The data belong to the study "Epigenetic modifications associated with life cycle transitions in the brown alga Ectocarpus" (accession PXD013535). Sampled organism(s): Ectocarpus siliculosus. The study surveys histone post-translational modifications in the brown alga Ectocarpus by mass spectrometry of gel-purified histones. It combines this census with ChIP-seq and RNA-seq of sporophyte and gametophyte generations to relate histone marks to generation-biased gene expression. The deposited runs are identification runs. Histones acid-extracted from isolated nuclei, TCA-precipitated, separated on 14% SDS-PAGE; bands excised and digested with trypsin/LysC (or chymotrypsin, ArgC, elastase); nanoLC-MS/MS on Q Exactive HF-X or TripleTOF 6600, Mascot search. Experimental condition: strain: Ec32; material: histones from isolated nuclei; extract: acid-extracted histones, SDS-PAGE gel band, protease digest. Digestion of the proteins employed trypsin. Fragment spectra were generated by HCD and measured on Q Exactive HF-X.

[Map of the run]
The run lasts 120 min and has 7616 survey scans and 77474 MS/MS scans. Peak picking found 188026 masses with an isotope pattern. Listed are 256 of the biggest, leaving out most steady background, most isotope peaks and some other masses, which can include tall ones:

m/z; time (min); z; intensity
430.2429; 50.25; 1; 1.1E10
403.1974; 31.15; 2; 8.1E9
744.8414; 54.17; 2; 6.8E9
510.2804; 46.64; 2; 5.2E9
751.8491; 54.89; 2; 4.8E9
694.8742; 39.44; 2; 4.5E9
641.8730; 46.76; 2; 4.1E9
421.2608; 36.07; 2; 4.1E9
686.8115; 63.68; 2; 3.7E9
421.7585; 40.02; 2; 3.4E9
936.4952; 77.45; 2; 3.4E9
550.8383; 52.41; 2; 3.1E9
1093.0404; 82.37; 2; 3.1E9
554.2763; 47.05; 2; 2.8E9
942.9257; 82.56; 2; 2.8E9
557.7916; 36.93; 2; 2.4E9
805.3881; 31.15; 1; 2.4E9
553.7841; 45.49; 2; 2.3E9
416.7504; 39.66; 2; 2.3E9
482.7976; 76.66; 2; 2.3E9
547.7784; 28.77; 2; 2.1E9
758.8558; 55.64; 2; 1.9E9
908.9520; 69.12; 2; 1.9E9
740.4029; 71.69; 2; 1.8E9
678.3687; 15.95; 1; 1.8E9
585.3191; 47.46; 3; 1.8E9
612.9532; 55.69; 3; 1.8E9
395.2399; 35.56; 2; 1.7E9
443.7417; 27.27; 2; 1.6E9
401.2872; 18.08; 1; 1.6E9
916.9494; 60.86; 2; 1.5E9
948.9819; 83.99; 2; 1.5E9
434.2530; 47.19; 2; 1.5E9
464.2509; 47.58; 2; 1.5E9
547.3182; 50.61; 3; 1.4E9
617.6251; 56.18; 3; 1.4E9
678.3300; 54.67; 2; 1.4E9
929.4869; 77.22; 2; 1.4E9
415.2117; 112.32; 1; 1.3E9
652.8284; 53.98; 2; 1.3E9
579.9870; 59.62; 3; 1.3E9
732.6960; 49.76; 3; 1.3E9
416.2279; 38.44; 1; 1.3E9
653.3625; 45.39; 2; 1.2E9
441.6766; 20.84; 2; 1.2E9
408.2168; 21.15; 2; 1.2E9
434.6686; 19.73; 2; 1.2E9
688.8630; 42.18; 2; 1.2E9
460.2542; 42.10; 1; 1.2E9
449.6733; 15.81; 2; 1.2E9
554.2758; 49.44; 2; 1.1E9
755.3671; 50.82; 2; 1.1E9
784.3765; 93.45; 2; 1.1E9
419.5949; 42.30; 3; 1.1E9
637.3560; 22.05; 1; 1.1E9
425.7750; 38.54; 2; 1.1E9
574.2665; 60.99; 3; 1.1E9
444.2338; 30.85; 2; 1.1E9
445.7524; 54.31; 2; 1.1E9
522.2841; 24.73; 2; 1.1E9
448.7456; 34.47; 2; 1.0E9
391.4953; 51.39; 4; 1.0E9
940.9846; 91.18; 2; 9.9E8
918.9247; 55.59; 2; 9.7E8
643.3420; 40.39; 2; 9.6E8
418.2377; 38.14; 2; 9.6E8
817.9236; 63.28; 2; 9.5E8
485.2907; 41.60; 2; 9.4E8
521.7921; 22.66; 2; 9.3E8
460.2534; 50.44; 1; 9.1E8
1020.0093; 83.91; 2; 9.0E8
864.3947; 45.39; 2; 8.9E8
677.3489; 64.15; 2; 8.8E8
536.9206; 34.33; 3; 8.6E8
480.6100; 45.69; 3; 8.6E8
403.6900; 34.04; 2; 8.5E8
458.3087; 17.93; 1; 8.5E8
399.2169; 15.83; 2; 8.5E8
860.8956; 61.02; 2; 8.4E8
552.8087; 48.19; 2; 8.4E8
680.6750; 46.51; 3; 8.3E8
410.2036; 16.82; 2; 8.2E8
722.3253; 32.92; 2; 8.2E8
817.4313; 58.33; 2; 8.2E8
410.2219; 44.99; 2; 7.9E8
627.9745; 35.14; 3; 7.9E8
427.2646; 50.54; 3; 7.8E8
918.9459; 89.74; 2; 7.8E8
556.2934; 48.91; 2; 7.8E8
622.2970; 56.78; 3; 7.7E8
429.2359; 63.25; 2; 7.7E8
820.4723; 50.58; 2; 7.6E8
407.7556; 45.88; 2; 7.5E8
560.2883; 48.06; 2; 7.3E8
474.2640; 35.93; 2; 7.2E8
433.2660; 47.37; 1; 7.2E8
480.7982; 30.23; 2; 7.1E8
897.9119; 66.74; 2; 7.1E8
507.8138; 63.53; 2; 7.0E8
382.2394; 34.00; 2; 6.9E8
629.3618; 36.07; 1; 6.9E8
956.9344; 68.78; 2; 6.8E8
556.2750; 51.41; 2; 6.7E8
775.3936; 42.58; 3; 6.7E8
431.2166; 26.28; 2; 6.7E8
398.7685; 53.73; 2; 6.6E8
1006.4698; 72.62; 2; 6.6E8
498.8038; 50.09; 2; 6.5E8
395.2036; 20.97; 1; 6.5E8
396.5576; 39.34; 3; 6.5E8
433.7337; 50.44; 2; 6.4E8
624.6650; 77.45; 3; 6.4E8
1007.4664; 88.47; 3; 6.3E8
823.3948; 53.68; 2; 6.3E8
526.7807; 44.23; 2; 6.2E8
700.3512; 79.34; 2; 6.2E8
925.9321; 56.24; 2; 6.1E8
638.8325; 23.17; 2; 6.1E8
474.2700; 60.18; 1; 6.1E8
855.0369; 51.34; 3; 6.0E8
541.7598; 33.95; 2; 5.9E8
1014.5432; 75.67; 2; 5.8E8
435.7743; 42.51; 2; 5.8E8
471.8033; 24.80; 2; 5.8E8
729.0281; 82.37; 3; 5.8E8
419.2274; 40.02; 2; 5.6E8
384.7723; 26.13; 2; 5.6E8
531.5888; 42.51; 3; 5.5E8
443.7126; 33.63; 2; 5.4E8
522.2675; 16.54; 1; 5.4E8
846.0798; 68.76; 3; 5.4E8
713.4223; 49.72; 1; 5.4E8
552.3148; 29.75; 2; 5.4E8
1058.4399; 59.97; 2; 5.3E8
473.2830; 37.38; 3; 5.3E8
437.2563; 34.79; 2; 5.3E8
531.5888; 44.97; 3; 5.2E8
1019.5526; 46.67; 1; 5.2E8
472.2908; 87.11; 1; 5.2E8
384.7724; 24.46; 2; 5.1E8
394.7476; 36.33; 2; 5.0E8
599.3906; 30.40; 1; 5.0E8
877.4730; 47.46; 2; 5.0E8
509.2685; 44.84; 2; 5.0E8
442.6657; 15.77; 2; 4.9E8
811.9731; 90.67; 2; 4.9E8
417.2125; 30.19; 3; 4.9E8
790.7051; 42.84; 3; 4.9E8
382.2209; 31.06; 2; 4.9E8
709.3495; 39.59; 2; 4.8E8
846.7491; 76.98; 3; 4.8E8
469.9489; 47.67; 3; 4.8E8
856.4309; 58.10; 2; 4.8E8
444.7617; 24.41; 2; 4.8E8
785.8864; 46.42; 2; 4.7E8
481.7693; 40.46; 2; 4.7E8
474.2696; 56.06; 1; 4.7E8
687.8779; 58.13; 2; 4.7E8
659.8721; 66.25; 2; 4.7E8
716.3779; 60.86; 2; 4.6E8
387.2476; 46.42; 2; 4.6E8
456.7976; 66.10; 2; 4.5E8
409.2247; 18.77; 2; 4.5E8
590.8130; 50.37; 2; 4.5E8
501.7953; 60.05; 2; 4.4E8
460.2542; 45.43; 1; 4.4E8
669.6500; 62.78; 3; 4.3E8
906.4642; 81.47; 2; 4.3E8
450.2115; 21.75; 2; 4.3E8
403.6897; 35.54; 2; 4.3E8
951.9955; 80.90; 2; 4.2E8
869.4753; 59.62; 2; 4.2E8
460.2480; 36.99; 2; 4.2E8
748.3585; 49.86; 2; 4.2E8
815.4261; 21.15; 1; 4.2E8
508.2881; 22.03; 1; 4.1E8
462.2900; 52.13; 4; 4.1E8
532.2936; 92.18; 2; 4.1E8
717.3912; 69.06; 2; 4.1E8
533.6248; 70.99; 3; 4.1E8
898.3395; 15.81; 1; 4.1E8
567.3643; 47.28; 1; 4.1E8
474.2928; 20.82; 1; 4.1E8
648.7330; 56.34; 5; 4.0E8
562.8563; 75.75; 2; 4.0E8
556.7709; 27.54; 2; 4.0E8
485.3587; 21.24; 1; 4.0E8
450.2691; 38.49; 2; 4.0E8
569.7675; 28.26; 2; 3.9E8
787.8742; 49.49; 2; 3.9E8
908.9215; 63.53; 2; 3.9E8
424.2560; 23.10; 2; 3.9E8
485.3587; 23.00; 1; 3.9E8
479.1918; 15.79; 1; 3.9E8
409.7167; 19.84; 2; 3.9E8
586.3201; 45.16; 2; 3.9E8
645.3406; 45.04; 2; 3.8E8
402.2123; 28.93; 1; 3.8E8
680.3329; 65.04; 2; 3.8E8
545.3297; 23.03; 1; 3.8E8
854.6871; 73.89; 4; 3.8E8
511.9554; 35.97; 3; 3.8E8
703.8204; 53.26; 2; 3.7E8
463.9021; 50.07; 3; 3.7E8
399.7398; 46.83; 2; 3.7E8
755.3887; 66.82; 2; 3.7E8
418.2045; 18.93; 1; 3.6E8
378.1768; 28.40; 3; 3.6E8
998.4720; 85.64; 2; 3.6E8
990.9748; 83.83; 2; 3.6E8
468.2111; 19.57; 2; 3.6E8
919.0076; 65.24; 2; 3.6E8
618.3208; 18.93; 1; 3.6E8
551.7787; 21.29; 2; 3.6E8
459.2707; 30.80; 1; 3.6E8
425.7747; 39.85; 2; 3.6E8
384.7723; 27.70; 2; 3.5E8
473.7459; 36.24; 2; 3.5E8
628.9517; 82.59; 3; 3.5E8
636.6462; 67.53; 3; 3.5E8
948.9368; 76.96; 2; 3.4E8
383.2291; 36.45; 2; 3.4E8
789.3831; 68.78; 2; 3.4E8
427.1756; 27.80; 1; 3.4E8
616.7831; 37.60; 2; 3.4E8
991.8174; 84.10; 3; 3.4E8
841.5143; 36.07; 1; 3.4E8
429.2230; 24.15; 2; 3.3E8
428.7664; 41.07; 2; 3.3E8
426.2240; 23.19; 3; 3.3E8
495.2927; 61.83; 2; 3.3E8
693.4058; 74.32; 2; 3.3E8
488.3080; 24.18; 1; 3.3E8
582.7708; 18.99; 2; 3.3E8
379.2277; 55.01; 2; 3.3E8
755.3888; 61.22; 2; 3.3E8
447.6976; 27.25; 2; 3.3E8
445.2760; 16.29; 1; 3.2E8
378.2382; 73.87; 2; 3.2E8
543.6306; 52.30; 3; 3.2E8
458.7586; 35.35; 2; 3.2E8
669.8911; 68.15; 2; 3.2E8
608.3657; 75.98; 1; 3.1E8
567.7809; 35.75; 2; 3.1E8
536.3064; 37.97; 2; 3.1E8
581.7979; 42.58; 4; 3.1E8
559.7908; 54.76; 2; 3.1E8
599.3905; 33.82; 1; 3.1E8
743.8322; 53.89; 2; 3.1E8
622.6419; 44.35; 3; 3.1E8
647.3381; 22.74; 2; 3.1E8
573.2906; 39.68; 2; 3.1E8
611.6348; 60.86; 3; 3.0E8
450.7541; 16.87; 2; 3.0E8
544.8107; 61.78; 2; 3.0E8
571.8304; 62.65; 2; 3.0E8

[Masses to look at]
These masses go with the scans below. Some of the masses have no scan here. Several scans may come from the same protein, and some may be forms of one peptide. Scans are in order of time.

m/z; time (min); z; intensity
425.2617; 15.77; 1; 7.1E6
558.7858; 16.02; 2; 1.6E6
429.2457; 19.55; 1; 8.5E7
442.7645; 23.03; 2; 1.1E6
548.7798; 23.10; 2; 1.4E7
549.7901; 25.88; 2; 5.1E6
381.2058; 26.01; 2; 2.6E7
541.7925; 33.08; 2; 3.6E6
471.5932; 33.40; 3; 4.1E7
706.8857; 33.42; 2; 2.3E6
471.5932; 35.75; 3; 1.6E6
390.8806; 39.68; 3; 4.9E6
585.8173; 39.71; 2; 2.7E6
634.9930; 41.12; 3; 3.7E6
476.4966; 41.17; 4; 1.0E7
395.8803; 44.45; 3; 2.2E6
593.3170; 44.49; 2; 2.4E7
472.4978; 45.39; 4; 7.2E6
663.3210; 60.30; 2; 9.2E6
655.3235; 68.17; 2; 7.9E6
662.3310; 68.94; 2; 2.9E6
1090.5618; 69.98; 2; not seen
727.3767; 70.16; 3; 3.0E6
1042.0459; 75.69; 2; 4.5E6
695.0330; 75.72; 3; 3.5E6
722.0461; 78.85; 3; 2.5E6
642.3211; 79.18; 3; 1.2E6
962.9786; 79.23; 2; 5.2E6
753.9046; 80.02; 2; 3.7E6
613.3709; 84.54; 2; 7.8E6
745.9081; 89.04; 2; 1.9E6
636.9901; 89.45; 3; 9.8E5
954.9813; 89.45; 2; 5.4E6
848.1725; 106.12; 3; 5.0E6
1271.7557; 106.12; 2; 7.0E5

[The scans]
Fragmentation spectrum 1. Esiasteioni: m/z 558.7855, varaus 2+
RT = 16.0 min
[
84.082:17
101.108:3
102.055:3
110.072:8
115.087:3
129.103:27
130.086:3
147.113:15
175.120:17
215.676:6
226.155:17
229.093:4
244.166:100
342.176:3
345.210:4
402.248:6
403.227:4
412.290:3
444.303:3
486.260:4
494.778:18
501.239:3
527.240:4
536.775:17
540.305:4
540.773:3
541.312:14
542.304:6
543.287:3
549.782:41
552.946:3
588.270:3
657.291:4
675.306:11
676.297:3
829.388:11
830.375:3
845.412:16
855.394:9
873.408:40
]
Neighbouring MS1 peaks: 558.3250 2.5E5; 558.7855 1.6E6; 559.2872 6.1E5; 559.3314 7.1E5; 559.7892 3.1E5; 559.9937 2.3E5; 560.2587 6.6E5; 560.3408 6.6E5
Peaks accounted for: 84.08 Imm-K-NH3, 101.11 Imm-K, 102.06 Imm-E, 129.10 y1-H2O, 130.09 y1-NH3, 147.11 y1, 226.16 y2-H2O, 244.17 y2, 345.21 y3, 501.24 b4, 549.78 precursor-H2O²⁺, 588.27 b5, 657.29 b6-H2O, 675.31 b6, 845.41 a8, 855.39 b8-H2O, 873.41 b8
Sequence: TRNESSPTPK
Match confidence: very strong

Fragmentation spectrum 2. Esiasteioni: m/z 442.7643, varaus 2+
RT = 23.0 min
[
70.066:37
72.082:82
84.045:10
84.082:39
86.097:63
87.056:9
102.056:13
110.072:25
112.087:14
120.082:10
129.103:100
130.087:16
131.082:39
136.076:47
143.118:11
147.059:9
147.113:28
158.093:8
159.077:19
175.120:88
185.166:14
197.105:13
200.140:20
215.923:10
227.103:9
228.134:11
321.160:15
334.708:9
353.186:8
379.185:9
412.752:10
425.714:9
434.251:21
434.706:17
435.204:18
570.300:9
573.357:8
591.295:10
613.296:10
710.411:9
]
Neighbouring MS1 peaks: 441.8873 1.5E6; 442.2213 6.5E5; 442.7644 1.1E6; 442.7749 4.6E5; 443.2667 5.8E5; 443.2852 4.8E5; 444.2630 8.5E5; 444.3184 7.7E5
Peaks accounted for: 72.08 Imm-V, 86.10 Imm-L/I, 110.07 Imm-H, 112.09 Imm-R-NH3, 120.08 Imm-F, 158.09 y1-NH3, 175.12 y1, 197.11 b2-NH3, 434.25 precursor-NH3²⁺, 573.36 b5, 710.41 b6
Sequence: GRFVLHR
Match confidence: moderate

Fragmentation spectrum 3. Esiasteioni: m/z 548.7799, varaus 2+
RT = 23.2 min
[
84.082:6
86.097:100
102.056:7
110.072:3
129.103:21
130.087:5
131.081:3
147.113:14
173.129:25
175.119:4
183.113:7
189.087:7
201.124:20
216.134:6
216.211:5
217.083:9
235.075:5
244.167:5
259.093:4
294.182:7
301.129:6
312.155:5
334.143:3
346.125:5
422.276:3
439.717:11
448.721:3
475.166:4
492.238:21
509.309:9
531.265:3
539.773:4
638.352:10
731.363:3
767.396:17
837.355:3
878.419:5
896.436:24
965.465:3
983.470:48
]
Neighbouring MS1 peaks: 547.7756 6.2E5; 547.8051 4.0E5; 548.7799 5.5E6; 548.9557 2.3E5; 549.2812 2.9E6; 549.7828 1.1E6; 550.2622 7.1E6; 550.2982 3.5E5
Peaks accounted for: 84.08 Imm-K-NH3, 86.10 Imm-L/I, 102.06 Imm-E, 129.10 y1-H2O, 130.09 y1-NH3, 147.11 y1, 173.13 a2, 183.11 b2-H2O, 189.09 internal-SE-CO, 201.12 b2, 216.13 internal-SK, 217.08 internal-SE, 259.09 internal-EE, 294.18 y2, 312.16 b3-H2O, 346.13 internal-SEE, 422.28 y3, 439.72 y7-H2O²⁺, 448.72 y7²⁺, 475.17 internal-SEEE, 492.24 y8²⁺, 509.31 y4, 539.77 precursor-H2O²⁺, 638.35 y5, 767.40 y6, 878.42 y7-H2O, 896.44 y7, 965.47 y8-H2O, 983.47 y8
Sequence: ISEEESKFK
Match confidence: very strong

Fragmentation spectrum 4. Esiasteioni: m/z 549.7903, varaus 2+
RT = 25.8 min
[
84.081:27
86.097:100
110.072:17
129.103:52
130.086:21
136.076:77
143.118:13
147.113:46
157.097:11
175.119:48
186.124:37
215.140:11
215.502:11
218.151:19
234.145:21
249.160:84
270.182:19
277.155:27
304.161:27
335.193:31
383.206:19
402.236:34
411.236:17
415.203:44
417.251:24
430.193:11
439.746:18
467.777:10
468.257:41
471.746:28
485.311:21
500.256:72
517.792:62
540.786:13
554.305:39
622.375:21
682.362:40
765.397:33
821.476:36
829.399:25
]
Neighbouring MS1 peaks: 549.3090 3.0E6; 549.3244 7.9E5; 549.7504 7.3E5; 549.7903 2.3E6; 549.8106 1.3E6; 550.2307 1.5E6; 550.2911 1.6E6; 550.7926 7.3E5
Peaks accounted for: 86.10 Imm-L/I, 110.07 Imm-H, 129.10 a2, 157.10 b2, 175.12 y1, 270.18 b3, 304.16 y2, 383.21 y6-CH4SO²⁺, 415.20 y6²⁺, 439.75 y7-CH4SO²⁺, 468.26 y8-CH4SO²⁺, 471.75 y7²⁺, 500.26 y8²⁺, 517.79 precursor-CH4SO²⁺, 540.79 precursor-H2O²⁺, 554.31 y4, 682.36 y5, 765.40 y6-CH4SO, 829.40 y6
Sequence: VGIM[+15.9949]QHIER
Match confidence: very strong

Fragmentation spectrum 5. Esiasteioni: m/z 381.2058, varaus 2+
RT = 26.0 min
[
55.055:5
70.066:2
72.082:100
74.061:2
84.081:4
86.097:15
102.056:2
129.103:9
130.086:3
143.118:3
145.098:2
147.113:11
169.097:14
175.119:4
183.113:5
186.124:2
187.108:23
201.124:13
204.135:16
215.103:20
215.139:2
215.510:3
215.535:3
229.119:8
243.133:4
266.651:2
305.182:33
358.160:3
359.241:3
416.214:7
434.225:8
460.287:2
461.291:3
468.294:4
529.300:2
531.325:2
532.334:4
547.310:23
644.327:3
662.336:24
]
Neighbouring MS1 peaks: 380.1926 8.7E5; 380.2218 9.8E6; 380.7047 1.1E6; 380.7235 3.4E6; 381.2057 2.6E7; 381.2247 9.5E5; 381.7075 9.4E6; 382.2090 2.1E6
Peaks accounted for: 72.08 Imm-V, 74.06 Imm-T, 84.08 Imm-K-NH3, 86.10 Imm-L/I, 102.06 Imm-E, 129.10 y1-H2O, 130.09 y1-NH3, 147.11 y1, 186.12 y2-H2O, 187.11 a2, 201.12 internal-DL-CO, 204.14 y2, 215.10 b2, 215.14 internal-LE-CO, 229.12 internal-DL, 243.13 internal-LE, 305.18 y3, 358.16 internal-DLE, 416.21 y4-H2O, 434.23 y4, 529.30 y5-H2O, 547.31 y5, 644.33 y6-H2O, 662.34 y6
Sequence: VDLETGK
Match confidence: very strong

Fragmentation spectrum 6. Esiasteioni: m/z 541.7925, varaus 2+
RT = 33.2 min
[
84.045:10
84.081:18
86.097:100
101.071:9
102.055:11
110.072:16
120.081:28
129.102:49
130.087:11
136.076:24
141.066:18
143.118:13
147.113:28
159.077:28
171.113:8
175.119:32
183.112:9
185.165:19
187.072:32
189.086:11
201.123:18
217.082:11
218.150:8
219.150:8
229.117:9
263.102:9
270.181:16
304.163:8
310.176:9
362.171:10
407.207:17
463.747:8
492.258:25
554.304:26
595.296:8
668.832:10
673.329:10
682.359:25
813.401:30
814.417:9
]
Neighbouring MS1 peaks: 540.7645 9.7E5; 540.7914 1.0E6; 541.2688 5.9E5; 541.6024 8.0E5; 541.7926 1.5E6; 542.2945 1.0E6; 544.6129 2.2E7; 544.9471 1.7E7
Relative to scan 4, this peptide measures about 16.00 Da lighter. Shared peaks include scan 4's b3, y1, y2, y4 and y5. Moved by the same mass, divided by the ion's charge: that scan's y6 to 813.40, y6²⁺ to 407.21, y7²⁺ to 463.75, y8²⁺ to 492.26.
Peaks accounted for: 84.05 Imm-E-H2O, 86.10 Imm-L/I, 101.07 Imm-Q, 102.06 Imm-E, 110.07 Imm-H, 129.10 a2, 143.12 internal-GI-CO, 171.11 internal-GI, 175.12 y1, 270.18 b3, 304.16 y2, 407.21 y6²⁺, 463.75 y7²⁺, 492.26 y8²⁺, 554.30 y4, 682.36 y5, 813.40 y6
Sequence: VGIMQHIER
Match confidence: very strong

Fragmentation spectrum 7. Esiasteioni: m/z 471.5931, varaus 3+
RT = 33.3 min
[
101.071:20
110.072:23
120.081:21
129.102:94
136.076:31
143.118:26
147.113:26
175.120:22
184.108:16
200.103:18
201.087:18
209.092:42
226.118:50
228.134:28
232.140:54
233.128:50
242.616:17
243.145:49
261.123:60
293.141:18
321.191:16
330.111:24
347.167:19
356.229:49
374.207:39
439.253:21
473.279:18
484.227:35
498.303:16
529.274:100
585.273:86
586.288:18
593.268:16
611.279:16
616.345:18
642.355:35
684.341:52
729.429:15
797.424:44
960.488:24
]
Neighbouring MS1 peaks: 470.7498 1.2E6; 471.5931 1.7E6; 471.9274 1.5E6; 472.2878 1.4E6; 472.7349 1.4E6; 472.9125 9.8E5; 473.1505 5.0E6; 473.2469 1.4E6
Peaks accounted for: 110.07 Imm-H, 136.08 Imm-Y, 175.12 y1, 226.12 b2-NH3, 232.14 y2, 233.13 internal-PY-CO, 242.62 y4²⁺, 243.15 b2, 261.12 internal-PY, 293.14 y5²⁺, 347.17 y3, 356.23 b3, 374.21 internal-IPY, 473.28 internal-PYLV, 484.23 y4, 529.27 y9²⁺, 585.27 y5, 616.35 b5, 684.34 y6, 729.43 b6, 797.42 y7, 960.49 y8
Sequence: NKIPYLVTHDGR
Match confidence: very strong

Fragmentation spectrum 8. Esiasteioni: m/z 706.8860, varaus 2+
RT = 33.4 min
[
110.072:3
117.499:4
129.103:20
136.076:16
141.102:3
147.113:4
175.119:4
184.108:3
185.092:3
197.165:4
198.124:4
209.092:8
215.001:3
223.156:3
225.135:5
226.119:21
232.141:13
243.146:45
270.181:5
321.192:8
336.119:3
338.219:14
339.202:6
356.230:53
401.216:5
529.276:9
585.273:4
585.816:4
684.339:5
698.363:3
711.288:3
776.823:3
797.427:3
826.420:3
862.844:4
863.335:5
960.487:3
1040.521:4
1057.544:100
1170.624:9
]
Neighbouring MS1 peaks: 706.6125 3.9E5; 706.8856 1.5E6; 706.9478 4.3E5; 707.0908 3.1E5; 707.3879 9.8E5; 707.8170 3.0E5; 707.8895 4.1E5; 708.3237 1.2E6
Same neutral mass as scan 7, at another charge and at about the same time. Shared peaks include that scan's b3, y1, y2, y5, y6, y7, y8 and y9²⁺.
Peaks accounted for: 110.07 Imm-H, 136.08 Imm-Y, 175.12 y1, 225.14 b2-H2O, 226.12 b2-NH3, 232.14 y2, 243.15 b2, 338.22 b3-H2O, 339.20 b3-NH3, 356.23 b3, 529.28 y9²⁺, 585.27 y5, 585.82 y10²⁺, 684.34 y6, 797.43 y7, 960.49 y8, 1040.52 y9-NH3, 1057.54 y9, 1170.62 y10
Sequence: NKIPYLVTHDGR
Match confidence: very strong

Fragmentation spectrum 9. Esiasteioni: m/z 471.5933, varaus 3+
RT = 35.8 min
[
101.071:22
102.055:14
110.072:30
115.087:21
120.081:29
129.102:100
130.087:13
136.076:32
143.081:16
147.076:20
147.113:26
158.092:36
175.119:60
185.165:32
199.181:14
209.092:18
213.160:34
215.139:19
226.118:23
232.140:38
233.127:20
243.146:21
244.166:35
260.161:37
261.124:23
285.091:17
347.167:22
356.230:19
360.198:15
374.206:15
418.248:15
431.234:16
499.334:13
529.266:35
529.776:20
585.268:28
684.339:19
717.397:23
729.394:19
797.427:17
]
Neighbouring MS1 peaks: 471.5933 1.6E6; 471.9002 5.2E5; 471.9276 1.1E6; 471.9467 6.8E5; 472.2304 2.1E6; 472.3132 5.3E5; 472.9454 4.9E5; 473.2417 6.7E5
Same precursor as scan 7, but 2 min later. The peaks in common include that scan's b3, y1, y2, y3, y5, y6, y7 and y9²⁺.
Peaks accounted for: 110.07 Imm-H, 136.08 Imm-Y, 158.09 y1-NH3, 175.12 y1, 226.12 b2-NH3, 232.14 y2, 243.15 b2, 347.17 y3, 356.23 b3, 374.21 internal-IPY, 529.27 y9²⁺, 585.27 y5, 684.34 y6, 797.43 y7
Sequence: NKIPYLVTHDGR
Match confidence: very strong

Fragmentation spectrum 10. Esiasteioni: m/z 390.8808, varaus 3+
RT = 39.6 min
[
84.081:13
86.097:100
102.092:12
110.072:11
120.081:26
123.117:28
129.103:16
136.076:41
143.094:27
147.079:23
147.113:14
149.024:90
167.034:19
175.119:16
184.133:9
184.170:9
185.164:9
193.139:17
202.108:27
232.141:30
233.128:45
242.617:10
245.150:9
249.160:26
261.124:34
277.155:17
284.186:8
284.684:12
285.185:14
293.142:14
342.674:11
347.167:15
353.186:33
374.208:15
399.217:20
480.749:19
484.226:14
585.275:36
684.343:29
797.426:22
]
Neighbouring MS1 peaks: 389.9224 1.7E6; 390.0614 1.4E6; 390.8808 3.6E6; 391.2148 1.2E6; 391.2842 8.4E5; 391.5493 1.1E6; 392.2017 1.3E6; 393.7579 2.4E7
Against scan 8, the neutral mass is about 242.14 Da lighter. Recurring here: that scan's y1, y2, y5, y6 and y7.
Peaks accounted for: 86.10 Imm-L/I, 110.07 Imm-H, 136.08 Imm-Y, 175.12 y1, 232.14 y2, 233.13 internal-PY-CO, 242.62 y4²⁺, 249.16 internal-YL-CO, 261.12 internal-PY, 277.16 internal-YL, 293.14 y5²⁺, 342.67 y6²⁺, 347.17 y3, 353.19 y9³⁺, 374.21 b3, 399.22 y7²⁺, 480.75 y8²⁺, 484.23 y4, 585.28 y5, 684.34 y6, 797.43 y7
Sequence: IPYLVTHDGR
Match confidence: very strong

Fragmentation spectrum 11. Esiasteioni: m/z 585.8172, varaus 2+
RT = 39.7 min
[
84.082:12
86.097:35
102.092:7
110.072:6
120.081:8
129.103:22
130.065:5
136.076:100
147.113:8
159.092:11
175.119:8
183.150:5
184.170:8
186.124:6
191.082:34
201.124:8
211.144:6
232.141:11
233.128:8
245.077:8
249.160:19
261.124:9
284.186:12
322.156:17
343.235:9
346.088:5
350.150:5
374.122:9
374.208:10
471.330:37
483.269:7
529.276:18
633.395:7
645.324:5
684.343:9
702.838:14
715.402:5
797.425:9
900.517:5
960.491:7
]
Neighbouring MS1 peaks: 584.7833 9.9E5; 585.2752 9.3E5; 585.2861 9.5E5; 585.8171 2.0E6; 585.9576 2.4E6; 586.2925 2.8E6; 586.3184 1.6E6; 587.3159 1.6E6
Same neutral mass as scan 10, in a different charge state and at about the same time. Shared peaks include that scan's b3, y1, y2, y6 and y7.
Peaks accounted for: 86.10 Imm-L/I, 110.07 Imm-H, 136.08 Imm-Y, 175.12 y1, 183.15 a2, 201.12 internal-VT, 211.14 b2, 232.14 y2, 233.13 internal-PY-CO, 261.12 internal-PY, 374.21 b3, 529.28 y9²⁺, 684.34 y6, 797.43 y7, 960.49 y8
Sequence: IPYLVTHDGR
Match confidence: very strong

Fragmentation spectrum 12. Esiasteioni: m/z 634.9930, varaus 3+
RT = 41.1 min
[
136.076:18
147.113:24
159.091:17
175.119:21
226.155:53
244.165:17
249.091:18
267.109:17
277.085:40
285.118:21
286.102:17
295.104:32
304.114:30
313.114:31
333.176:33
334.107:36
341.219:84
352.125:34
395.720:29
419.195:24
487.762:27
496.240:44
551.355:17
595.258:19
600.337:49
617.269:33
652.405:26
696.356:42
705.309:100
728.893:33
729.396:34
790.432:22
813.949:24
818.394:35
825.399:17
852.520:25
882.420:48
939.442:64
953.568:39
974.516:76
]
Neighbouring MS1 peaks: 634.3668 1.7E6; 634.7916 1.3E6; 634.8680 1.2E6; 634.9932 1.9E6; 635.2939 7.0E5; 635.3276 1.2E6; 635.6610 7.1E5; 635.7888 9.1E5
Peaks accounted for: 159.09 Imm-W, 175.12 y1, 249.09 a2, 277.09 b2, 334.11 b3, 395.72 y7²⁺, 487.76 y9²⁺, 600.34 y11²⁺, 728.89 y13²⁺, 729.40 y13²⁺ M+1, 790.43 y7, 813.95 y15²⁺, 974.52 y9
Sequence: M[+15.9949]EGIWAPKPSPGPHLNR
Match confidence: strong
Further peaks fit a co-eluting peptide: GNGTGGESIYGEK, 2+, precursor 634.79. Ions: 147.11 y1, 333.18 y3, 496.24 y4, 696.36 y6, 825.40 y7, 882.42 y8, 939.44 y9

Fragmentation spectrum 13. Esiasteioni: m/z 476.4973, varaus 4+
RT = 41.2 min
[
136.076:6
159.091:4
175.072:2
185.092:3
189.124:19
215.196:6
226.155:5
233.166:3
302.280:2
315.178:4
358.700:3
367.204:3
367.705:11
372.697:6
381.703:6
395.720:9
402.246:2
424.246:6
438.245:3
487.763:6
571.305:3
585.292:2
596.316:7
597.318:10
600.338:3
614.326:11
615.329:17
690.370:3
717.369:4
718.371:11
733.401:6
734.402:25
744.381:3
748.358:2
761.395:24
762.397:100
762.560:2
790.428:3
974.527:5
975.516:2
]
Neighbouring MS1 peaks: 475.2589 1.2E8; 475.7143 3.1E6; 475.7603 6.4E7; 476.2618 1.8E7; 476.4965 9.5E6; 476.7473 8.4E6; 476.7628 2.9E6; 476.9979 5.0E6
Same neutral mass as scan 12, at another charge and at about the same time. The peaks in common include scan 12's y7, y7²⁺, y9, y9²⁺ and y11²⁺.
Peaks accounted for: 159.09 Imm-W, 395.72 y7²⁺, 402.25 y3, 424.25 y12³⁺, 487.76 y9²⁺, 600.34 y11²⁺, 790.43 y7, 974.53 y9
Sequence: M[+15.9949]EGIWAPKPSPGPHLNR
Match confidence: strong

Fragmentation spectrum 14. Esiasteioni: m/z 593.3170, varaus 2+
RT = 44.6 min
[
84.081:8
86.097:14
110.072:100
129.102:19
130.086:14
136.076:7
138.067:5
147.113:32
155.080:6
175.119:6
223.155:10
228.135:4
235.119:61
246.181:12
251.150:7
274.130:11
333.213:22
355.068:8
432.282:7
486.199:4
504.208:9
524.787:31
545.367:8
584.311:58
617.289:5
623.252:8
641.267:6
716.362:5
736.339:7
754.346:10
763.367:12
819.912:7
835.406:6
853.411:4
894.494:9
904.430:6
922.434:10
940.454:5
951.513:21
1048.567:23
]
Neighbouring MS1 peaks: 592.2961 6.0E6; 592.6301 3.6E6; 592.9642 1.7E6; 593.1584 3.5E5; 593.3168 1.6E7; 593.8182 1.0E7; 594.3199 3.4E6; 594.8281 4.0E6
Peaks accounted for: 84.08 Imm-K-NH3, 86.10 Imm-L/I, 110.07 Imm-H, 129.10 y1-H2O, 130.09 y1-NH3, 147.11 y1, 155.08 internal-PG, 235.12 b2, 246.18 y2, 274.13 b3-H2O, 333.21 y3, 432.28 y4, 504.21 internal-PGSFD, 524.79 y10²⁺, 545.37 y5, 584.31 precursor-H2O²⁺, 617.29 internal-PGSFDI, 623.25 b6-H2O, 641.27 b6, 736.34 b7-H2O, 754.35 b7, 835.41 b8-H2O, 894.49 y8, 922.43 b9-H2O, 940.45 b9, 951.51 y9, 1048.57 y10
Sequence: HPGSFDIVSVK
Match confidence: very strong

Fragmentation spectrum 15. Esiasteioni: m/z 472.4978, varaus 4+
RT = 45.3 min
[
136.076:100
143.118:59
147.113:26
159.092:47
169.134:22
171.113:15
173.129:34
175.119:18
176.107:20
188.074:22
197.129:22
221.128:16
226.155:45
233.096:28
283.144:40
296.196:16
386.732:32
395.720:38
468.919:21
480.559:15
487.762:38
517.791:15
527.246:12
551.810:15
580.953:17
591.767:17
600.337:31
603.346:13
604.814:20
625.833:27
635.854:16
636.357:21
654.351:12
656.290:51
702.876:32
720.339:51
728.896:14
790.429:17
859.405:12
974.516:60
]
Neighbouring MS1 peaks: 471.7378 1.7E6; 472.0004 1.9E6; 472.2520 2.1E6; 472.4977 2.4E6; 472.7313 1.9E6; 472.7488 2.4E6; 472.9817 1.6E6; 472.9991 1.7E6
Relative to scan 12, this peptide measures about 16.00 Da lighter. The peaks in common include that scan's y1, y7, y7²⁺, y9, y9²⁺, y11²⁺ and y13²⁺.
Peaks accounted for: 159.09 Imm-W, 175.12 y1, 233.10 a2, 395.72 y7²⁺, 487.76 y9²⁺, 551.81 y10²⁺, 600.34 y11²⁺, 635.85 y12²⁺, 636.36 y5, 728.90 y13²⁺, 790.43 y7, 974.52 y9
Sequence: MEGIWAPKPSPGPHLNR
Match confidence: very strong

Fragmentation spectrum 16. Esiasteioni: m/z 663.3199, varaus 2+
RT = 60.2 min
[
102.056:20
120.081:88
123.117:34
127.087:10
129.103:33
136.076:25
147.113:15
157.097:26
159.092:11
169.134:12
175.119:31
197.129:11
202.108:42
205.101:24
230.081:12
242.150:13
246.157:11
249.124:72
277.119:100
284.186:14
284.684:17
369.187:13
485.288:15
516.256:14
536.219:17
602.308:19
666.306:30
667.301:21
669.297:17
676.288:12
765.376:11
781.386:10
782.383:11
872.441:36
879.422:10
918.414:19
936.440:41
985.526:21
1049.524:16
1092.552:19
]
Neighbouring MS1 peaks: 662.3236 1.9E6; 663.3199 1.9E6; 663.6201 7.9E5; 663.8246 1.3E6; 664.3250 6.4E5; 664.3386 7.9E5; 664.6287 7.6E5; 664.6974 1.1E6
Peaks accounted for: 102.06 Imm-E, 120.08 Imm-F, 175.12 y1, 246.16 y2, 249.12 a2, 277.12 b2, 602.31 y5-CH4SO, 666.31 y5, 765.38 y6, 872.44 y8-CH4SO, 879.42 y7, 936.44 y8, 985.53 y9-CH4SO, 1049.52 y9
Sequence: FEIGNVC[+57.0215]M[+15.9949]IAR
Match confidence: very strong

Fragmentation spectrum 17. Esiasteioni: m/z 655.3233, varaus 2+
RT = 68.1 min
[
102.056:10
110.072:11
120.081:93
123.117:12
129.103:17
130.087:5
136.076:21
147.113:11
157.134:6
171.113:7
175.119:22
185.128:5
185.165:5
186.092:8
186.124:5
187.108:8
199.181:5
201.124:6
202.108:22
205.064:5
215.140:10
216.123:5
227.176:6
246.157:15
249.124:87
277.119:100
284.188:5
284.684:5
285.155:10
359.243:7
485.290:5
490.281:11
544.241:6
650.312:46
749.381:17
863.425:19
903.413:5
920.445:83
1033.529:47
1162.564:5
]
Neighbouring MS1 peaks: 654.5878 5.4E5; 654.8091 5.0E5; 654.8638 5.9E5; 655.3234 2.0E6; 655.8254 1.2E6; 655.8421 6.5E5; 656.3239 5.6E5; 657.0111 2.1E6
Against scan 16, this peptide measures about 15.99 Da lighter. The peaks in common include scan 16's b2, y1 and y2. Shifted by that mass: scan 16's y5 to 650.31, y6 to 749.38, y7 to 863.43, y8 to 920.45, y9 to 1033.53.
Peaks accounted for: 102.06 Imm-E, 120.08 Imm-F, 157.13 internal-IA-CO, 171.11 internal-IG, 175.12 y1, 185.13 internal-IA, 246.16 y2, 249.12 a2, 277.12 b2, 285.16 internal-IGN, 359.24 y3, 490.28 y4, 544.24 b5-NH3, 650.31 y5, 749.38 y6, 863.43 y7, 903.41 y8-NH3, 920.45 y8, 1033.53 y9, 1162.56 y10
Sequence: FEIGNVC[+57.0215]MIAR
Match confidence: very strong

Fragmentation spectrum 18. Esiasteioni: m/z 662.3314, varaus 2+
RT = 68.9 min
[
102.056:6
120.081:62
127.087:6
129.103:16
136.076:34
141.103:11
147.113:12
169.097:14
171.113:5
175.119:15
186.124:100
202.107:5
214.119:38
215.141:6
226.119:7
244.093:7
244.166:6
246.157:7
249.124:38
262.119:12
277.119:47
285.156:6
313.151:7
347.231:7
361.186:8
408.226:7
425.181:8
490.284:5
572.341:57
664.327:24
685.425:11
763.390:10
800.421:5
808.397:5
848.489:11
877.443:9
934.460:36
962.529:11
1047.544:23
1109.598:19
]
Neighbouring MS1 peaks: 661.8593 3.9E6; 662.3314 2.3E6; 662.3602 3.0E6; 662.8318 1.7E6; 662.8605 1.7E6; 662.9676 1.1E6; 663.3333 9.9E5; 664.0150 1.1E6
Against scan 17, the neutral mass is about 14.02 Da heavier. The peaks in common include that scan's b2, y1, y2 and y4. Shifted by that mass: that scan's y5 to 664.33, y6 to 763.39, y7 to 877.44, y8 to 934.46, y9 to 1047.54.
Peaks accounted for: 102.06 Imm-E, 120.08 Imm-F, 175.12 y1, 246.16 y2, 249.12 a2, 277.12 b2, 285.16 internal-IGN, 490.28 y4, 664.33 y5, 763.39 y6, 877.44 y7, 934.46 y8, 1047.54 y9
Sequence: FEIGNVC[+71.0371]MIAR
Match confidence: strong

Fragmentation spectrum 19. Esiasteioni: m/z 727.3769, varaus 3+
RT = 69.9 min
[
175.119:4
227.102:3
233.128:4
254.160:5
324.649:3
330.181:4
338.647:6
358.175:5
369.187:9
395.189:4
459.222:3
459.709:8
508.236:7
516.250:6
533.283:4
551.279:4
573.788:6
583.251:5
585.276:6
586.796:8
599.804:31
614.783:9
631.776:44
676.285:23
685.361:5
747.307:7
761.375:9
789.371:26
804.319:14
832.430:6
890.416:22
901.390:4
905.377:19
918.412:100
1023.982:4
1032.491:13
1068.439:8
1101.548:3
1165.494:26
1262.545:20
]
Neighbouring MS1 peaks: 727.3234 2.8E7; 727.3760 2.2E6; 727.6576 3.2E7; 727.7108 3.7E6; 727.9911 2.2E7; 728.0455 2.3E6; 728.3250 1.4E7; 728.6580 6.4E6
Peaks accounted for: 685.36 b6, 832.43 b7
Sequence: VRTDVNFPAGFM[+15.9949]DVVQIQK
Match confidence: weak

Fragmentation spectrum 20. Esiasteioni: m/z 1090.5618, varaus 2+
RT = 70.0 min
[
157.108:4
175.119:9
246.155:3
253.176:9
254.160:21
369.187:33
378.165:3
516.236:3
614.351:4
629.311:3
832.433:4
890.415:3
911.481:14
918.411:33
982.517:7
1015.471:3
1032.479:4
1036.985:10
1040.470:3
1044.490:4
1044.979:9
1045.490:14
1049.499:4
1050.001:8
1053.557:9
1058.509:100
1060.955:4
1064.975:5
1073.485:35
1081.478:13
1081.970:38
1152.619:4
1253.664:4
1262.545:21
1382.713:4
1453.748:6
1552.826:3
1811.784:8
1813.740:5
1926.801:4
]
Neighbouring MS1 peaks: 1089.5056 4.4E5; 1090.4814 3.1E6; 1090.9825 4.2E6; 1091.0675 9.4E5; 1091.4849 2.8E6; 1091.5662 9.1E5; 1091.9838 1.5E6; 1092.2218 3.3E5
Peaks accounted for: 832.43 b7, 911.48 b8-H2O, 982.52 b9-H2O
Sequence: VRTDVNFPAGFM[+15.9949]DVVQIQK
Match confidence: weak
Runners-up: RPVFGFEGEKGRFC[+57.0215]SLHR at M+1 (very weak)
More than one sequence is compatible with the scan.

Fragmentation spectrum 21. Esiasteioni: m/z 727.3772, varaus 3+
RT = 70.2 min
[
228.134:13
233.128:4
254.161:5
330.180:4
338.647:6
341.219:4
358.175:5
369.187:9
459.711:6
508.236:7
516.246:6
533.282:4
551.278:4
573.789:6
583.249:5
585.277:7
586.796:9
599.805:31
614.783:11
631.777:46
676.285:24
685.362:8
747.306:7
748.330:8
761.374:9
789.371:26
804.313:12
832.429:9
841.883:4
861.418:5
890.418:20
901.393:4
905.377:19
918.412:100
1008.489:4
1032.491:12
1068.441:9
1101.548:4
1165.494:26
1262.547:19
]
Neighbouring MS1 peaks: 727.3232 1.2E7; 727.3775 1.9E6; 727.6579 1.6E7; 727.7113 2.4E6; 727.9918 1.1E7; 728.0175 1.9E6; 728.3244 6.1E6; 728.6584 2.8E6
Peaks accounted for: 685.36 b6, 832.43 b7, 1008.49 b18-H2O²⁺
Sequence: VRTDVNFPAGFM[+15.9949]DVVQIQK
Match confidence: weak

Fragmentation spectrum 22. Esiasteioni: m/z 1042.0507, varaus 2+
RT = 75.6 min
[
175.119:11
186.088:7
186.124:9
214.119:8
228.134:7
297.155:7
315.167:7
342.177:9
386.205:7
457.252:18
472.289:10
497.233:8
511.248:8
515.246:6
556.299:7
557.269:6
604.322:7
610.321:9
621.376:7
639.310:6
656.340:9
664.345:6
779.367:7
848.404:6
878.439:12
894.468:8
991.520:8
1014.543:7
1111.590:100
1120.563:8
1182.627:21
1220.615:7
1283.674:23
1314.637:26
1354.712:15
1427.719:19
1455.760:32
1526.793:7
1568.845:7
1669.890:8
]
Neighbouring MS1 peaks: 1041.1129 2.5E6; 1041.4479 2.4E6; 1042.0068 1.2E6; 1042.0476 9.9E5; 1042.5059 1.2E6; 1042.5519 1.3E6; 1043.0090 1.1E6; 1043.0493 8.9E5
Peaks accounted for: 175.12 y1, 186.09 internal-AGG, 214.12 internal-GGV, 315.17 internal-GGVT, 457.25 y5, 497.23 b6-H2O, 515.25 b6, 556.30 y11²⁺, 604.32 y6, 610.32 b7-H2O, 1014.54 y10, 1111.59 y11, 1182.63 y12, 1283.67 y13, 1354.71 y14, 1455.76 y15, 1568.85 y16, 1669.89 y17
Sequence: AEGGVTITATAPPELAFPAGGR
Match confidence: strong

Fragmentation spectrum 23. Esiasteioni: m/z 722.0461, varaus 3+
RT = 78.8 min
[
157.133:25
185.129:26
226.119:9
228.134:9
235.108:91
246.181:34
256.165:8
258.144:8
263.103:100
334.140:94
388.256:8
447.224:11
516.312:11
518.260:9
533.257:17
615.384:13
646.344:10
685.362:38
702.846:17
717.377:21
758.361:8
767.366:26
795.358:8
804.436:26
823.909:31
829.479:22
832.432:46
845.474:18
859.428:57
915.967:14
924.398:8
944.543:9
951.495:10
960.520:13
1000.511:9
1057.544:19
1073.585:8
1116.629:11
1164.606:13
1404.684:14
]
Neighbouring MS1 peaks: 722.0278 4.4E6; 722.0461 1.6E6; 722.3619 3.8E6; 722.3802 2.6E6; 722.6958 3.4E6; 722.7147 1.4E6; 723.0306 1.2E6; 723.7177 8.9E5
Peaks accounted for: 226.12 internal-PAG, 258.14 y2-NH3, 388.26 y3, 516.31 y4, 615.38 y5, 685.36 b6, 804.44 a7, 829.48 y7, 832.43 b7, 960.52 y8, 1057.54 b10, 1164.61 y10
Sequence: VRTDVNFPAGFMDVVQIQK
Match confidence: very strong
Further peaks fit a co-eluting peptide: DFAIALESDEEVKALGDDVK, 3+, precursor 722.03. Ions: 246.18 y2, 263.10 b2, 334.14 b3, 447.22 b4, 518.26 b5, 533.26 y5, 646.34 y6, 717.38 y7, 845.47 y8, 944.54 y9, 1073.59 y10, 1404.68 y13

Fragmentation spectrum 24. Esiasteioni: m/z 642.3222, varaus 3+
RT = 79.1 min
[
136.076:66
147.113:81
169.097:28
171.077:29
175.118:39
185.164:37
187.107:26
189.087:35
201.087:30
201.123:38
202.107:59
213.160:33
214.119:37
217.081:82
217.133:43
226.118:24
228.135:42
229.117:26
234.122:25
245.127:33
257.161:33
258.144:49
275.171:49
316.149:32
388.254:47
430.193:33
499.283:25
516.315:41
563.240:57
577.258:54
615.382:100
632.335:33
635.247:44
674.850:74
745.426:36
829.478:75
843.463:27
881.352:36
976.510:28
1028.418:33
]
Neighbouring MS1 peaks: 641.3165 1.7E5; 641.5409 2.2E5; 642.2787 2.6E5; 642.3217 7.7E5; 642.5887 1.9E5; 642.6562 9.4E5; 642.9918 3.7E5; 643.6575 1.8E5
Compared with scan 23, the neutral mass is about 239.17 Da lighter. Recurring here: that scan's y3, y4, y5 and y7.
Peaks accounted for: 147.11 y1, 169.10 internal-PA, 189.09 a2, 214.12 internal-VN, 217.08 b2, 217.13 internal-FP-CO, 226.12 internal-PAG, 228.14 internal-VQ, 245.13 internal-FP, 257.16 y2-H2O, 258.14 y2-NH3, 275.17 y2, 316.15 b3, 388.25 y3, 430.19 b4, 499.28 y4-NH3, 516.32 y4, 577.26 b5, 615.38 y5, 635.25 internal-PAGFM[+15.9949]D, 674.85 y12²⁺, 829.48 y7, 976.51 y8
Sequence: TDVNFPAGFM[+15.9949]DVVQIQK
Match confidence: very strong

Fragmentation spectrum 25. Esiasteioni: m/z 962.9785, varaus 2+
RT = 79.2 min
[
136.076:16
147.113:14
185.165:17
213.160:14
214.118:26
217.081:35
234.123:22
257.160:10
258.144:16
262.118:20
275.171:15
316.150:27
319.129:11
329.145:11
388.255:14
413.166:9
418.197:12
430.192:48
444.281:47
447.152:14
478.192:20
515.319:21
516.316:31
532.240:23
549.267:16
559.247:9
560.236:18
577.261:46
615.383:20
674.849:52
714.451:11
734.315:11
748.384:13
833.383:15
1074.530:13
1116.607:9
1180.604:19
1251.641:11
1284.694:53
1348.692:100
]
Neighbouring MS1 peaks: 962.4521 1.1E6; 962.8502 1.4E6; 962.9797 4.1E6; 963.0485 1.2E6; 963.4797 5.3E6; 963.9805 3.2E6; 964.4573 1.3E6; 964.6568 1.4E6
Same neutral mass as scan 24, at another charge and at about the same time. The peaks in common include scan 24's b4, b5, y1, y2, y3, y4, y5 and y12²⁺.
Peaks accounted for: 147.11 y1, 214.12 internal-VN, 217.08 b2, 234.12 internal-NF-CO, 257.16 y2-H2O, 258.14 y2-NH3, 262.12 internal-NF, 275.17 y2, 316.15 b3, 329.15 internal-DVN, 388.26 y3, 413.17 b4-NH3, 430.19 b4, 516.32 y4, 549.27 a5, 559.25 b5-H2O, 560.24 b5-NH3, 577.26 b5, 615.38 y5, 674.85 y12²⁺, 714.45 y6, 748.38 y13²⁺, 1116.61 y10-CH4SO, 1180.60 y10, 1251.64 y11, 1284.69 y12-CH4SO, 1348.69 y12
Sequence: TDVNFPAGFM[+15.9949]DVVQIQK
Match confidence: very strong

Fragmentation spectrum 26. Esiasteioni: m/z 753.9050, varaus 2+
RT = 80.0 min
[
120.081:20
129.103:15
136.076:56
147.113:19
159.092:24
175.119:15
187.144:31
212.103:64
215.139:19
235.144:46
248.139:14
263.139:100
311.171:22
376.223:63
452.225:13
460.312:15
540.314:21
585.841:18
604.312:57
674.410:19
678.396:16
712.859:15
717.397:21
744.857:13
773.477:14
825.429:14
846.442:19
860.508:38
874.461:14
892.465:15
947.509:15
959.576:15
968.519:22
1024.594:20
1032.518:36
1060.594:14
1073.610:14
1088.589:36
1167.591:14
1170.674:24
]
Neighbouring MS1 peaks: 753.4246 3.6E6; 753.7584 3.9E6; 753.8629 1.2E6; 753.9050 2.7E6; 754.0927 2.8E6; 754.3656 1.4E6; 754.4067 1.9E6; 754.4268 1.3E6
Peaks accounted for: 129.10 y1-H2O, 136.08 Imm-Y, 147.11 y1, 159.09 Imm-W, 212.10 internal-PN, 235.14 a2, 263.14 b2, 376.22 b3, 540.31 y5-CH4SO, 604.31 y5, 717.40 y6, 846.44 y7, 968.52 y8-CH4SO, 1032.52 y8
Sequence: VYLVWELPNM[+15.9949]VK
Match confidence: very strong

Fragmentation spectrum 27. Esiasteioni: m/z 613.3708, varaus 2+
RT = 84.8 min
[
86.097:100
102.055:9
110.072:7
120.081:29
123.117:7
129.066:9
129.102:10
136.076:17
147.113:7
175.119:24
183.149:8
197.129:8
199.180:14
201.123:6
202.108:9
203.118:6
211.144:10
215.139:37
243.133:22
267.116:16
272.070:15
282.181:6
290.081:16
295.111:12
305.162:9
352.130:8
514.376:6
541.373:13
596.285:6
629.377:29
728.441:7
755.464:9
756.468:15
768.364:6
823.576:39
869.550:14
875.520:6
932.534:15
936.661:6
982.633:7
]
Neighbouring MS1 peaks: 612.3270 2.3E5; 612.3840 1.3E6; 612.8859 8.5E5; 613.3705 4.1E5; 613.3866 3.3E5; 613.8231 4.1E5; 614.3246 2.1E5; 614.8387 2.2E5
Peaks accounted for: 86.10 Imm-L/I, 102.06 a1, 175.12 y1, 272.07 b2-H2O, 290.08 b2, 514.38 y4, 823.58 y7, 936.66 y8
Sequence: EC[+57.0215]LPLVIIIR
Match confidence: strong

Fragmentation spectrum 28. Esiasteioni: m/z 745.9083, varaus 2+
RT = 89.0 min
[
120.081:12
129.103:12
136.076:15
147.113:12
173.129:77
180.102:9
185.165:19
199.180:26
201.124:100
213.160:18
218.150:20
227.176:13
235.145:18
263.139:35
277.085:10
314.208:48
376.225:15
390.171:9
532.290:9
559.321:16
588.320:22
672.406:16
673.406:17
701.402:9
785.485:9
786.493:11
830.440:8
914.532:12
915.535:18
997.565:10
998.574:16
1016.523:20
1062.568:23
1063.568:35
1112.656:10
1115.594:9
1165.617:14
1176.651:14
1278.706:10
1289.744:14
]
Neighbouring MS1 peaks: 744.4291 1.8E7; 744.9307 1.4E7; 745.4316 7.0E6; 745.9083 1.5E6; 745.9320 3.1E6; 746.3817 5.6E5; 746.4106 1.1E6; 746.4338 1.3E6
Compared with scan 26, this peptide measures about 15.99 Da lighter. Shared peaks include scan 26's b2, b3 and y1. Shifted by that mass: that scan's y5 to 588.32, y6 to 701.40, y7 to 830.44, y8 to 1016.52.
Peaks accounted for: 129.10 y1-H2O, 136.08 Imm-Y, 147.11 y1, 235.15 a2, 263.14 b2, 376.23 b3, 588.32 y5, 701.40 y6, 830.44 y7, 1016.52 y8, 1115.59 y9
Sequence: VYLVWELPNMVK
Match confidence: very strong
Further peaks fit a co-eluting peptide: TVLIM[+15.9949]ELINNIAK, 2+, precursor 744.43. Ions: 201.12 b2, 218.15 y2, 314.21 b3, 559.32 y5, 672.41 y6, 785.49 y7, 914.53 y8

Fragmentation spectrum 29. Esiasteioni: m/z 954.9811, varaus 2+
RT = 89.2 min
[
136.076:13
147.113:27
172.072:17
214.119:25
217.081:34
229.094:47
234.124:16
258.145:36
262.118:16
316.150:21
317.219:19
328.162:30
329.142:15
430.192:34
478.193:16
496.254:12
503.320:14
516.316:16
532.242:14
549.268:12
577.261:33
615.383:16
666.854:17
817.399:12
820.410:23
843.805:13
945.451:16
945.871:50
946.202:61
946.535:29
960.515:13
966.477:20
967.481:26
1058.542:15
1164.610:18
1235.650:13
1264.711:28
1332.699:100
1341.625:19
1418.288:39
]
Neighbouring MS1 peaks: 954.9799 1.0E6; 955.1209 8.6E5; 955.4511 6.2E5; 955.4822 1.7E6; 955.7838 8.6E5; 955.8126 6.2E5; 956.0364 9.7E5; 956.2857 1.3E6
Relative to scan 25, the neutral mass is about 15.99 Da lighter. Recurring here: scan 25's b2, b3, b4, b5, y1, y4 and y5. Moved by the same mass, divided by the ion's charge: scan 25's y10 to 1164.61, y11 to 1235.65, y12 to 1332.70, y12²⁺ to 666.85.
Peaks accounted for: 147.11 y1, 217.08 b2, 258.15 y2-NH3, 316.15 b3, 430.19 b4, 516.32 y4, 549.27 a5, 577.26 b5, 615.38 y5, 666.85 y12²⁺, 960.52 y8, 1164.61 y10, 1235.65 y11, 1332.70 y12
Sequence: TDVNFPAGFMDVVQIQK
Match confidence: very strong

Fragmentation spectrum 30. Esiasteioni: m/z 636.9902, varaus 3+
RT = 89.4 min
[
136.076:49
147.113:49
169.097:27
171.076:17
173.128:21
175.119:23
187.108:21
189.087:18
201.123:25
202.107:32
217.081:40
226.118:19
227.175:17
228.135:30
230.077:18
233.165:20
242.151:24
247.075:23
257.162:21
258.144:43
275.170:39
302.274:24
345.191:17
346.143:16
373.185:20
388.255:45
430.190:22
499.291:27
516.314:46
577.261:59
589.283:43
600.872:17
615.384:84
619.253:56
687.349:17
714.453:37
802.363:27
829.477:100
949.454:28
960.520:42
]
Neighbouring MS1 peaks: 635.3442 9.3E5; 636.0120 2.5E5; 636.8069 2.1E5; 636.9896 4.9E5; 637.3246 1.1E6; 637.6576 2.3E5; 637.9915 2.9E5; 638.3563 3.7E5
Same neutral mass as scan 29, in a different charge state and at about the same time. Shared peaks include scan 29's b2, b4, b5, y1, y4, y5 and y8.
Peaks accounted for: 147.11 y1, 169.10 internal-PA, 189.09 a2, 217.08 b2, 226.12 internal-PAG, 228.14 internal-VQ, 242.15 internal-QI, 247.08 internal-MD, 257.16 y2-H2O, 258.14 y2-NH3, 275.17 y2, 346.14 internal-MDV, 373.19 internal-FPAG, 388.26 y3, 430.19 b4, 499.29 y4-NH3, 516.31 y4, 577.26 b5, 615.38 y5, 619.25 internal-PAGFMD, 714.45 y6, 802.36 b8, 829.48 y7, 949.45 b9, 960.52 y8
Sequence: TDVNFPAGFMDVVQIQK
Match confidence: very strong

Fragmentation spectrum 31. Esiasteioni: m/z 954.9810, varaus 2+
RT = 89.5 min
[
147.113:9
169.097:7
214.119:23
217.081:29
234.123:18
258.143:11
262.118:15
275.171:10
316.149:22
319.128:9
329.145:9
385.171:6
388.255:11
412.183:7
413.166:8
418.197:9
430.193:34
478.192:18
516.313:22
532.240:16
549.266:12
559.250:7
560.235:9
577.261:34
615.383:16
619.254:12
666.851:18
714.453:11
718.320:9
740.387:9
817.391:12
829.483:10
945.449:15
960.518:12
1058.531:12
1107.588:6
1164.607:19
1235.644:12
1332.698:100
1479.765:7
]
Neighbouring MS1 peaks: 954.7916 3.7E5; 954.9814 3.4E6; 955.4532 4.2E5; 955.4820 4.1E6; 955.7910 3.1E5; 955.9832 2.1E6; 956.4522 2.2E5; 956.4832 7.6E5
The same precursor as scan 29 and at about the same time. The peaks in common include that scan's y1, y4, y5, y8, y10, y11, y12 and y12²⁺.
Peaks accounted for: 147.11 y1, 169.10 internal-PA, 214.12 internal-VN, 217.08 b2, 234.12 internal-NF-CO, 258.14 y2-NH3, 262.12 internal-NF, 275.17 y2, 316.15 b3, 329.15 internal-DVN, 388.26 y3, 412.18 b4-H2O, 413.17 b4-NH3, 430.19 b4, 516.31 y4, 549.27 a5, 559.25 b5-H2O, 560.24 b5-NH3, 577.26 b5, 615.38 y5, 619.25 internal-PAGFMD, 666.85 y12²⁺, 714.45 y6, 740.39 y13²⁺, 829.48 y7, 960.52 y8, 1107.59 y9, 1164.61 y10, 1235.64 y11, 1332.70 y12, 1479.77 y13
Sequence: TDVNFPAGFMDVVQIQK
Match confidence: very strong

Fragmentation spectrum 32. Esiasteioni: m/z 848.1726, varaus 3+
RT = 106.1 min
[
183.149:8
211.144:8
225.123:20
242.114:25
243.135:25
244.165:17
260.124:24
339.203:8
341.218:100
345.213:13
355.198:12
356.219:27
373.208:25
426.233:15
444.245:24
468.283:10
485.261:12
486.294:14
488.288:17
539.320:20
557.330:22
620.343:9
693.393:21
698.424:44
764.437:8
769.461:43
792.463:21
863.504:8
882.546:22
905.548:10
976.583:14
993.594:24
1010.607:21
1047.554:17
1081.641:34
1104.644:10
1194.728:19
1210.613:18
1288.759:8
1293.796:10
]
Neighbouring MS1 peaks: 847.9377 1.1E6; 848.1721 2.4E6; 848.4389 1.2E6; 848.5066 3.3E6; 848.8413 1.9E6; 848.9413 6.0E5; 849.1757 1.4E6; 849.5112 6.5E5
Peaks accounted for: 183.15 internal-PL-CO, 211.14 internal-PL, 242.11 b3-H2O, 244.17 y2, 260.12 b3, 339.20 internal-PLQ, 341.22 y3, 345.21 a4, 355.20 b4-H2O, 373.21 b4, 468.28 b5-H2O, 486.29 b5, 488.29 y4, 539.32 b6-H2O, 557.33 b6, 698.42 y6, 769.46 y7, 882.55 y8, 993.59 y19²⁺, 1010.61 y9, 1081.64 y10, 1194.73 y11, 1293.80 y12
Sequence: TSAILAPSLGPLQVLAQLAPIFPPK
Match confidence: very strong

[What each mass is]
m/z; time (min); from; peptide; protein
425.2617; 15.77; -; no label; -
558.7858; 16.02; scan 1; TRNESSPTPK; Uncharacterized protein (D7G995)
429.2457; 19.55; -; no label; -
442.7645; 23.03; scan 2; GRFVLHR (uncertain); 40S ribosomal protein S4 (D7FLZ5), if the peptide is right
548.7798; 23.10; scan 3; ISEEESKFK; 40S ribosomal protein S4 (D7FLZ5)
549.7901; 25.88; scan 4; VGIM[+15.9949]QHIER; 40S ribosomal protein S4 (D7FLZ5)
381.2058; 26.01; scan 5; VDLETGK; 40S ribosomal protein S4 (D7FLZ5)
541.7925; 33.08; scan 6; VGIMQHIER; 40S ribosomal protein S4 (D7FLZ5)
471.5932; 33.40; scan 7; NKIPYLVTHDGR; 40S ribosomal protein S4 (D7FLZ5)
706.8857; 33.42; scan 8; NKIPYLVTHDGR; 40S ribosomal protein S4 (D7FLZ5)
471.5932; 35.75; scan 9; NKIPYLVTHDGR; 40S ribosomal protein S4 (D7FLZ5)
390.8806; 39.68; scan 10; IPYLVTHDGR; 40S ribosomal protein S4 (D7FLZ5)
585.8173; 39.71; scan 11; IPYLVTHDGR; 40S ribosomal protein S4 (D7FLZ5)
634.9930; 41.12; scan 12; M[+15.9949]EGIWAPKPSPGPHLNR; 40S ribosomal protein S4 (D7FLZ5)
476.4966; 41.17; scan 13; M[+15.9949]EGIWAPKPSPGPHLNR; 40S ribosomal protein S4 (D7FLZ5)
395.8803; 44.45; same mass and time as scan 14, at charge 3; HPGSFDIVSVK; 40S ribosomal protein S4 (D7FLZ5)
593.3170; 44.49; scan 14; HPGSFDIVSVK; 40S ribosomal protein S4 (D7FLZ5)
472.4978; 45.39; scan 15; MEGIWAPKPSPGPHLNR; 40S ribosomal protein S4 (D7FLZ5)
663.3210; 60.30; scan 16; FEIGNVC[+57.0215]M[+15.9949]IAR; 40S ribosomal protein S4 (D7FLZ5)
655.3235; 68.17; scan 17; FEIGNVC[+57.0215]MIAR; 40S ribosomal protein S4 (D7FLZ5)
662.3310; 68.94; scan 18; FEIGNVC[+71.0371]MIAR; 40S ribosomal protein S4 (D7FLZ5)
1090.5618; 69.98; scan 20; VRTDVNFPAGFM[+15.9949]DVVQIQK (uncertain); 40S ribosomal protein S4 (D7FLZ5), if the peptide is right
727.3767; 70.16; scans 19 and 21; VRTDVNFPAGFM[+15.9949]DVVQIQK (uncertain); 40S ribosomal protein S4 (D7FLZ5), if the peptide is right
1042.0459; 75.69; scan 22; AEGGVTITATAPPELAFPAGGR; Uncharacterized protein (D7G995)
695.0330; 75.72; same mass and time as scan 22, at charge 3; AEGGVTITATAPPELAFPAGGR; Uncharacterized protein (D7G995)
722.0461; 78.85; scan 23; VRTDVNFPAGFMDVVQIQK; 40S ribosomal protein S4 (D7FLZ5)
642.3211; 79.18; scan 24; TDVNFPAGFM[+15.9949]DVVQIQK; 40S ribosomal protein S4 (D7FLZ5)
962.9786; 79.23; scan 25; TDVNFPAGFM[+15.9949]DVVQIQK; 40S ribosomal protein S4 (D7FLZ5)
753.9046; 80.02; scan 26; VYLVWELPNM[+15.9949]VK; Uncharacterized protein (D7G995)
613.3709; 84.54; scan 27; EC[+57.0215]LPLVIIIR; 40S ribosomal protein S4 (D7FLZ5)
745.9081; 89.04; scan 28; VYLVWELPNMVK; Uncharacterized protein (D7G995)
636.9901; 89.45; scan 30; TDVNFPAGFMDVVQIQK; 40S ribosomal protein S4 (D7FLZ5)
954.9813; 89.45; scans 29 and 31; TDVNFPAGFMDVVQIQK; 40S ribosomal protein S4 (D7FLZ5)
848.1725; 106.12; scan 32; TSAILAPSLGPLQVLAQLAPIFPPK; Uncharacterized protein (D7G995)
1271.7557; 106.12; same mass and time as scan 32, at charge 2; TSAILAPSLGPLQVLAQLAPIFPPK; Uncharacterized protein (D7G995)

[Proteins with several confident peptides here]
- Scans 1, 22, 26, 28 and 32: 4 peptides of Uncharacterized protein (Esi_0097_0002, D7G995). These scans cover residues 212-246 and 287-320 of its 382 residues.
- Scans 3, 4, 5, 6, 7, 8, 9, 10, 11, 12, 13, 14, 15, 16, 17, 18, 23, 24, 25, 27, 29, 30 and 31: 11 peptides of 40S ribosomal protein S4 (Esi_0162_0045, D7FLZ5). These scans cover residues 23-49, 76-94, 114-122, 134-145, 162-168, 175-185 and 192-211 of its 262 residues. Scans 2, 19, 20 and 21 may belong here too.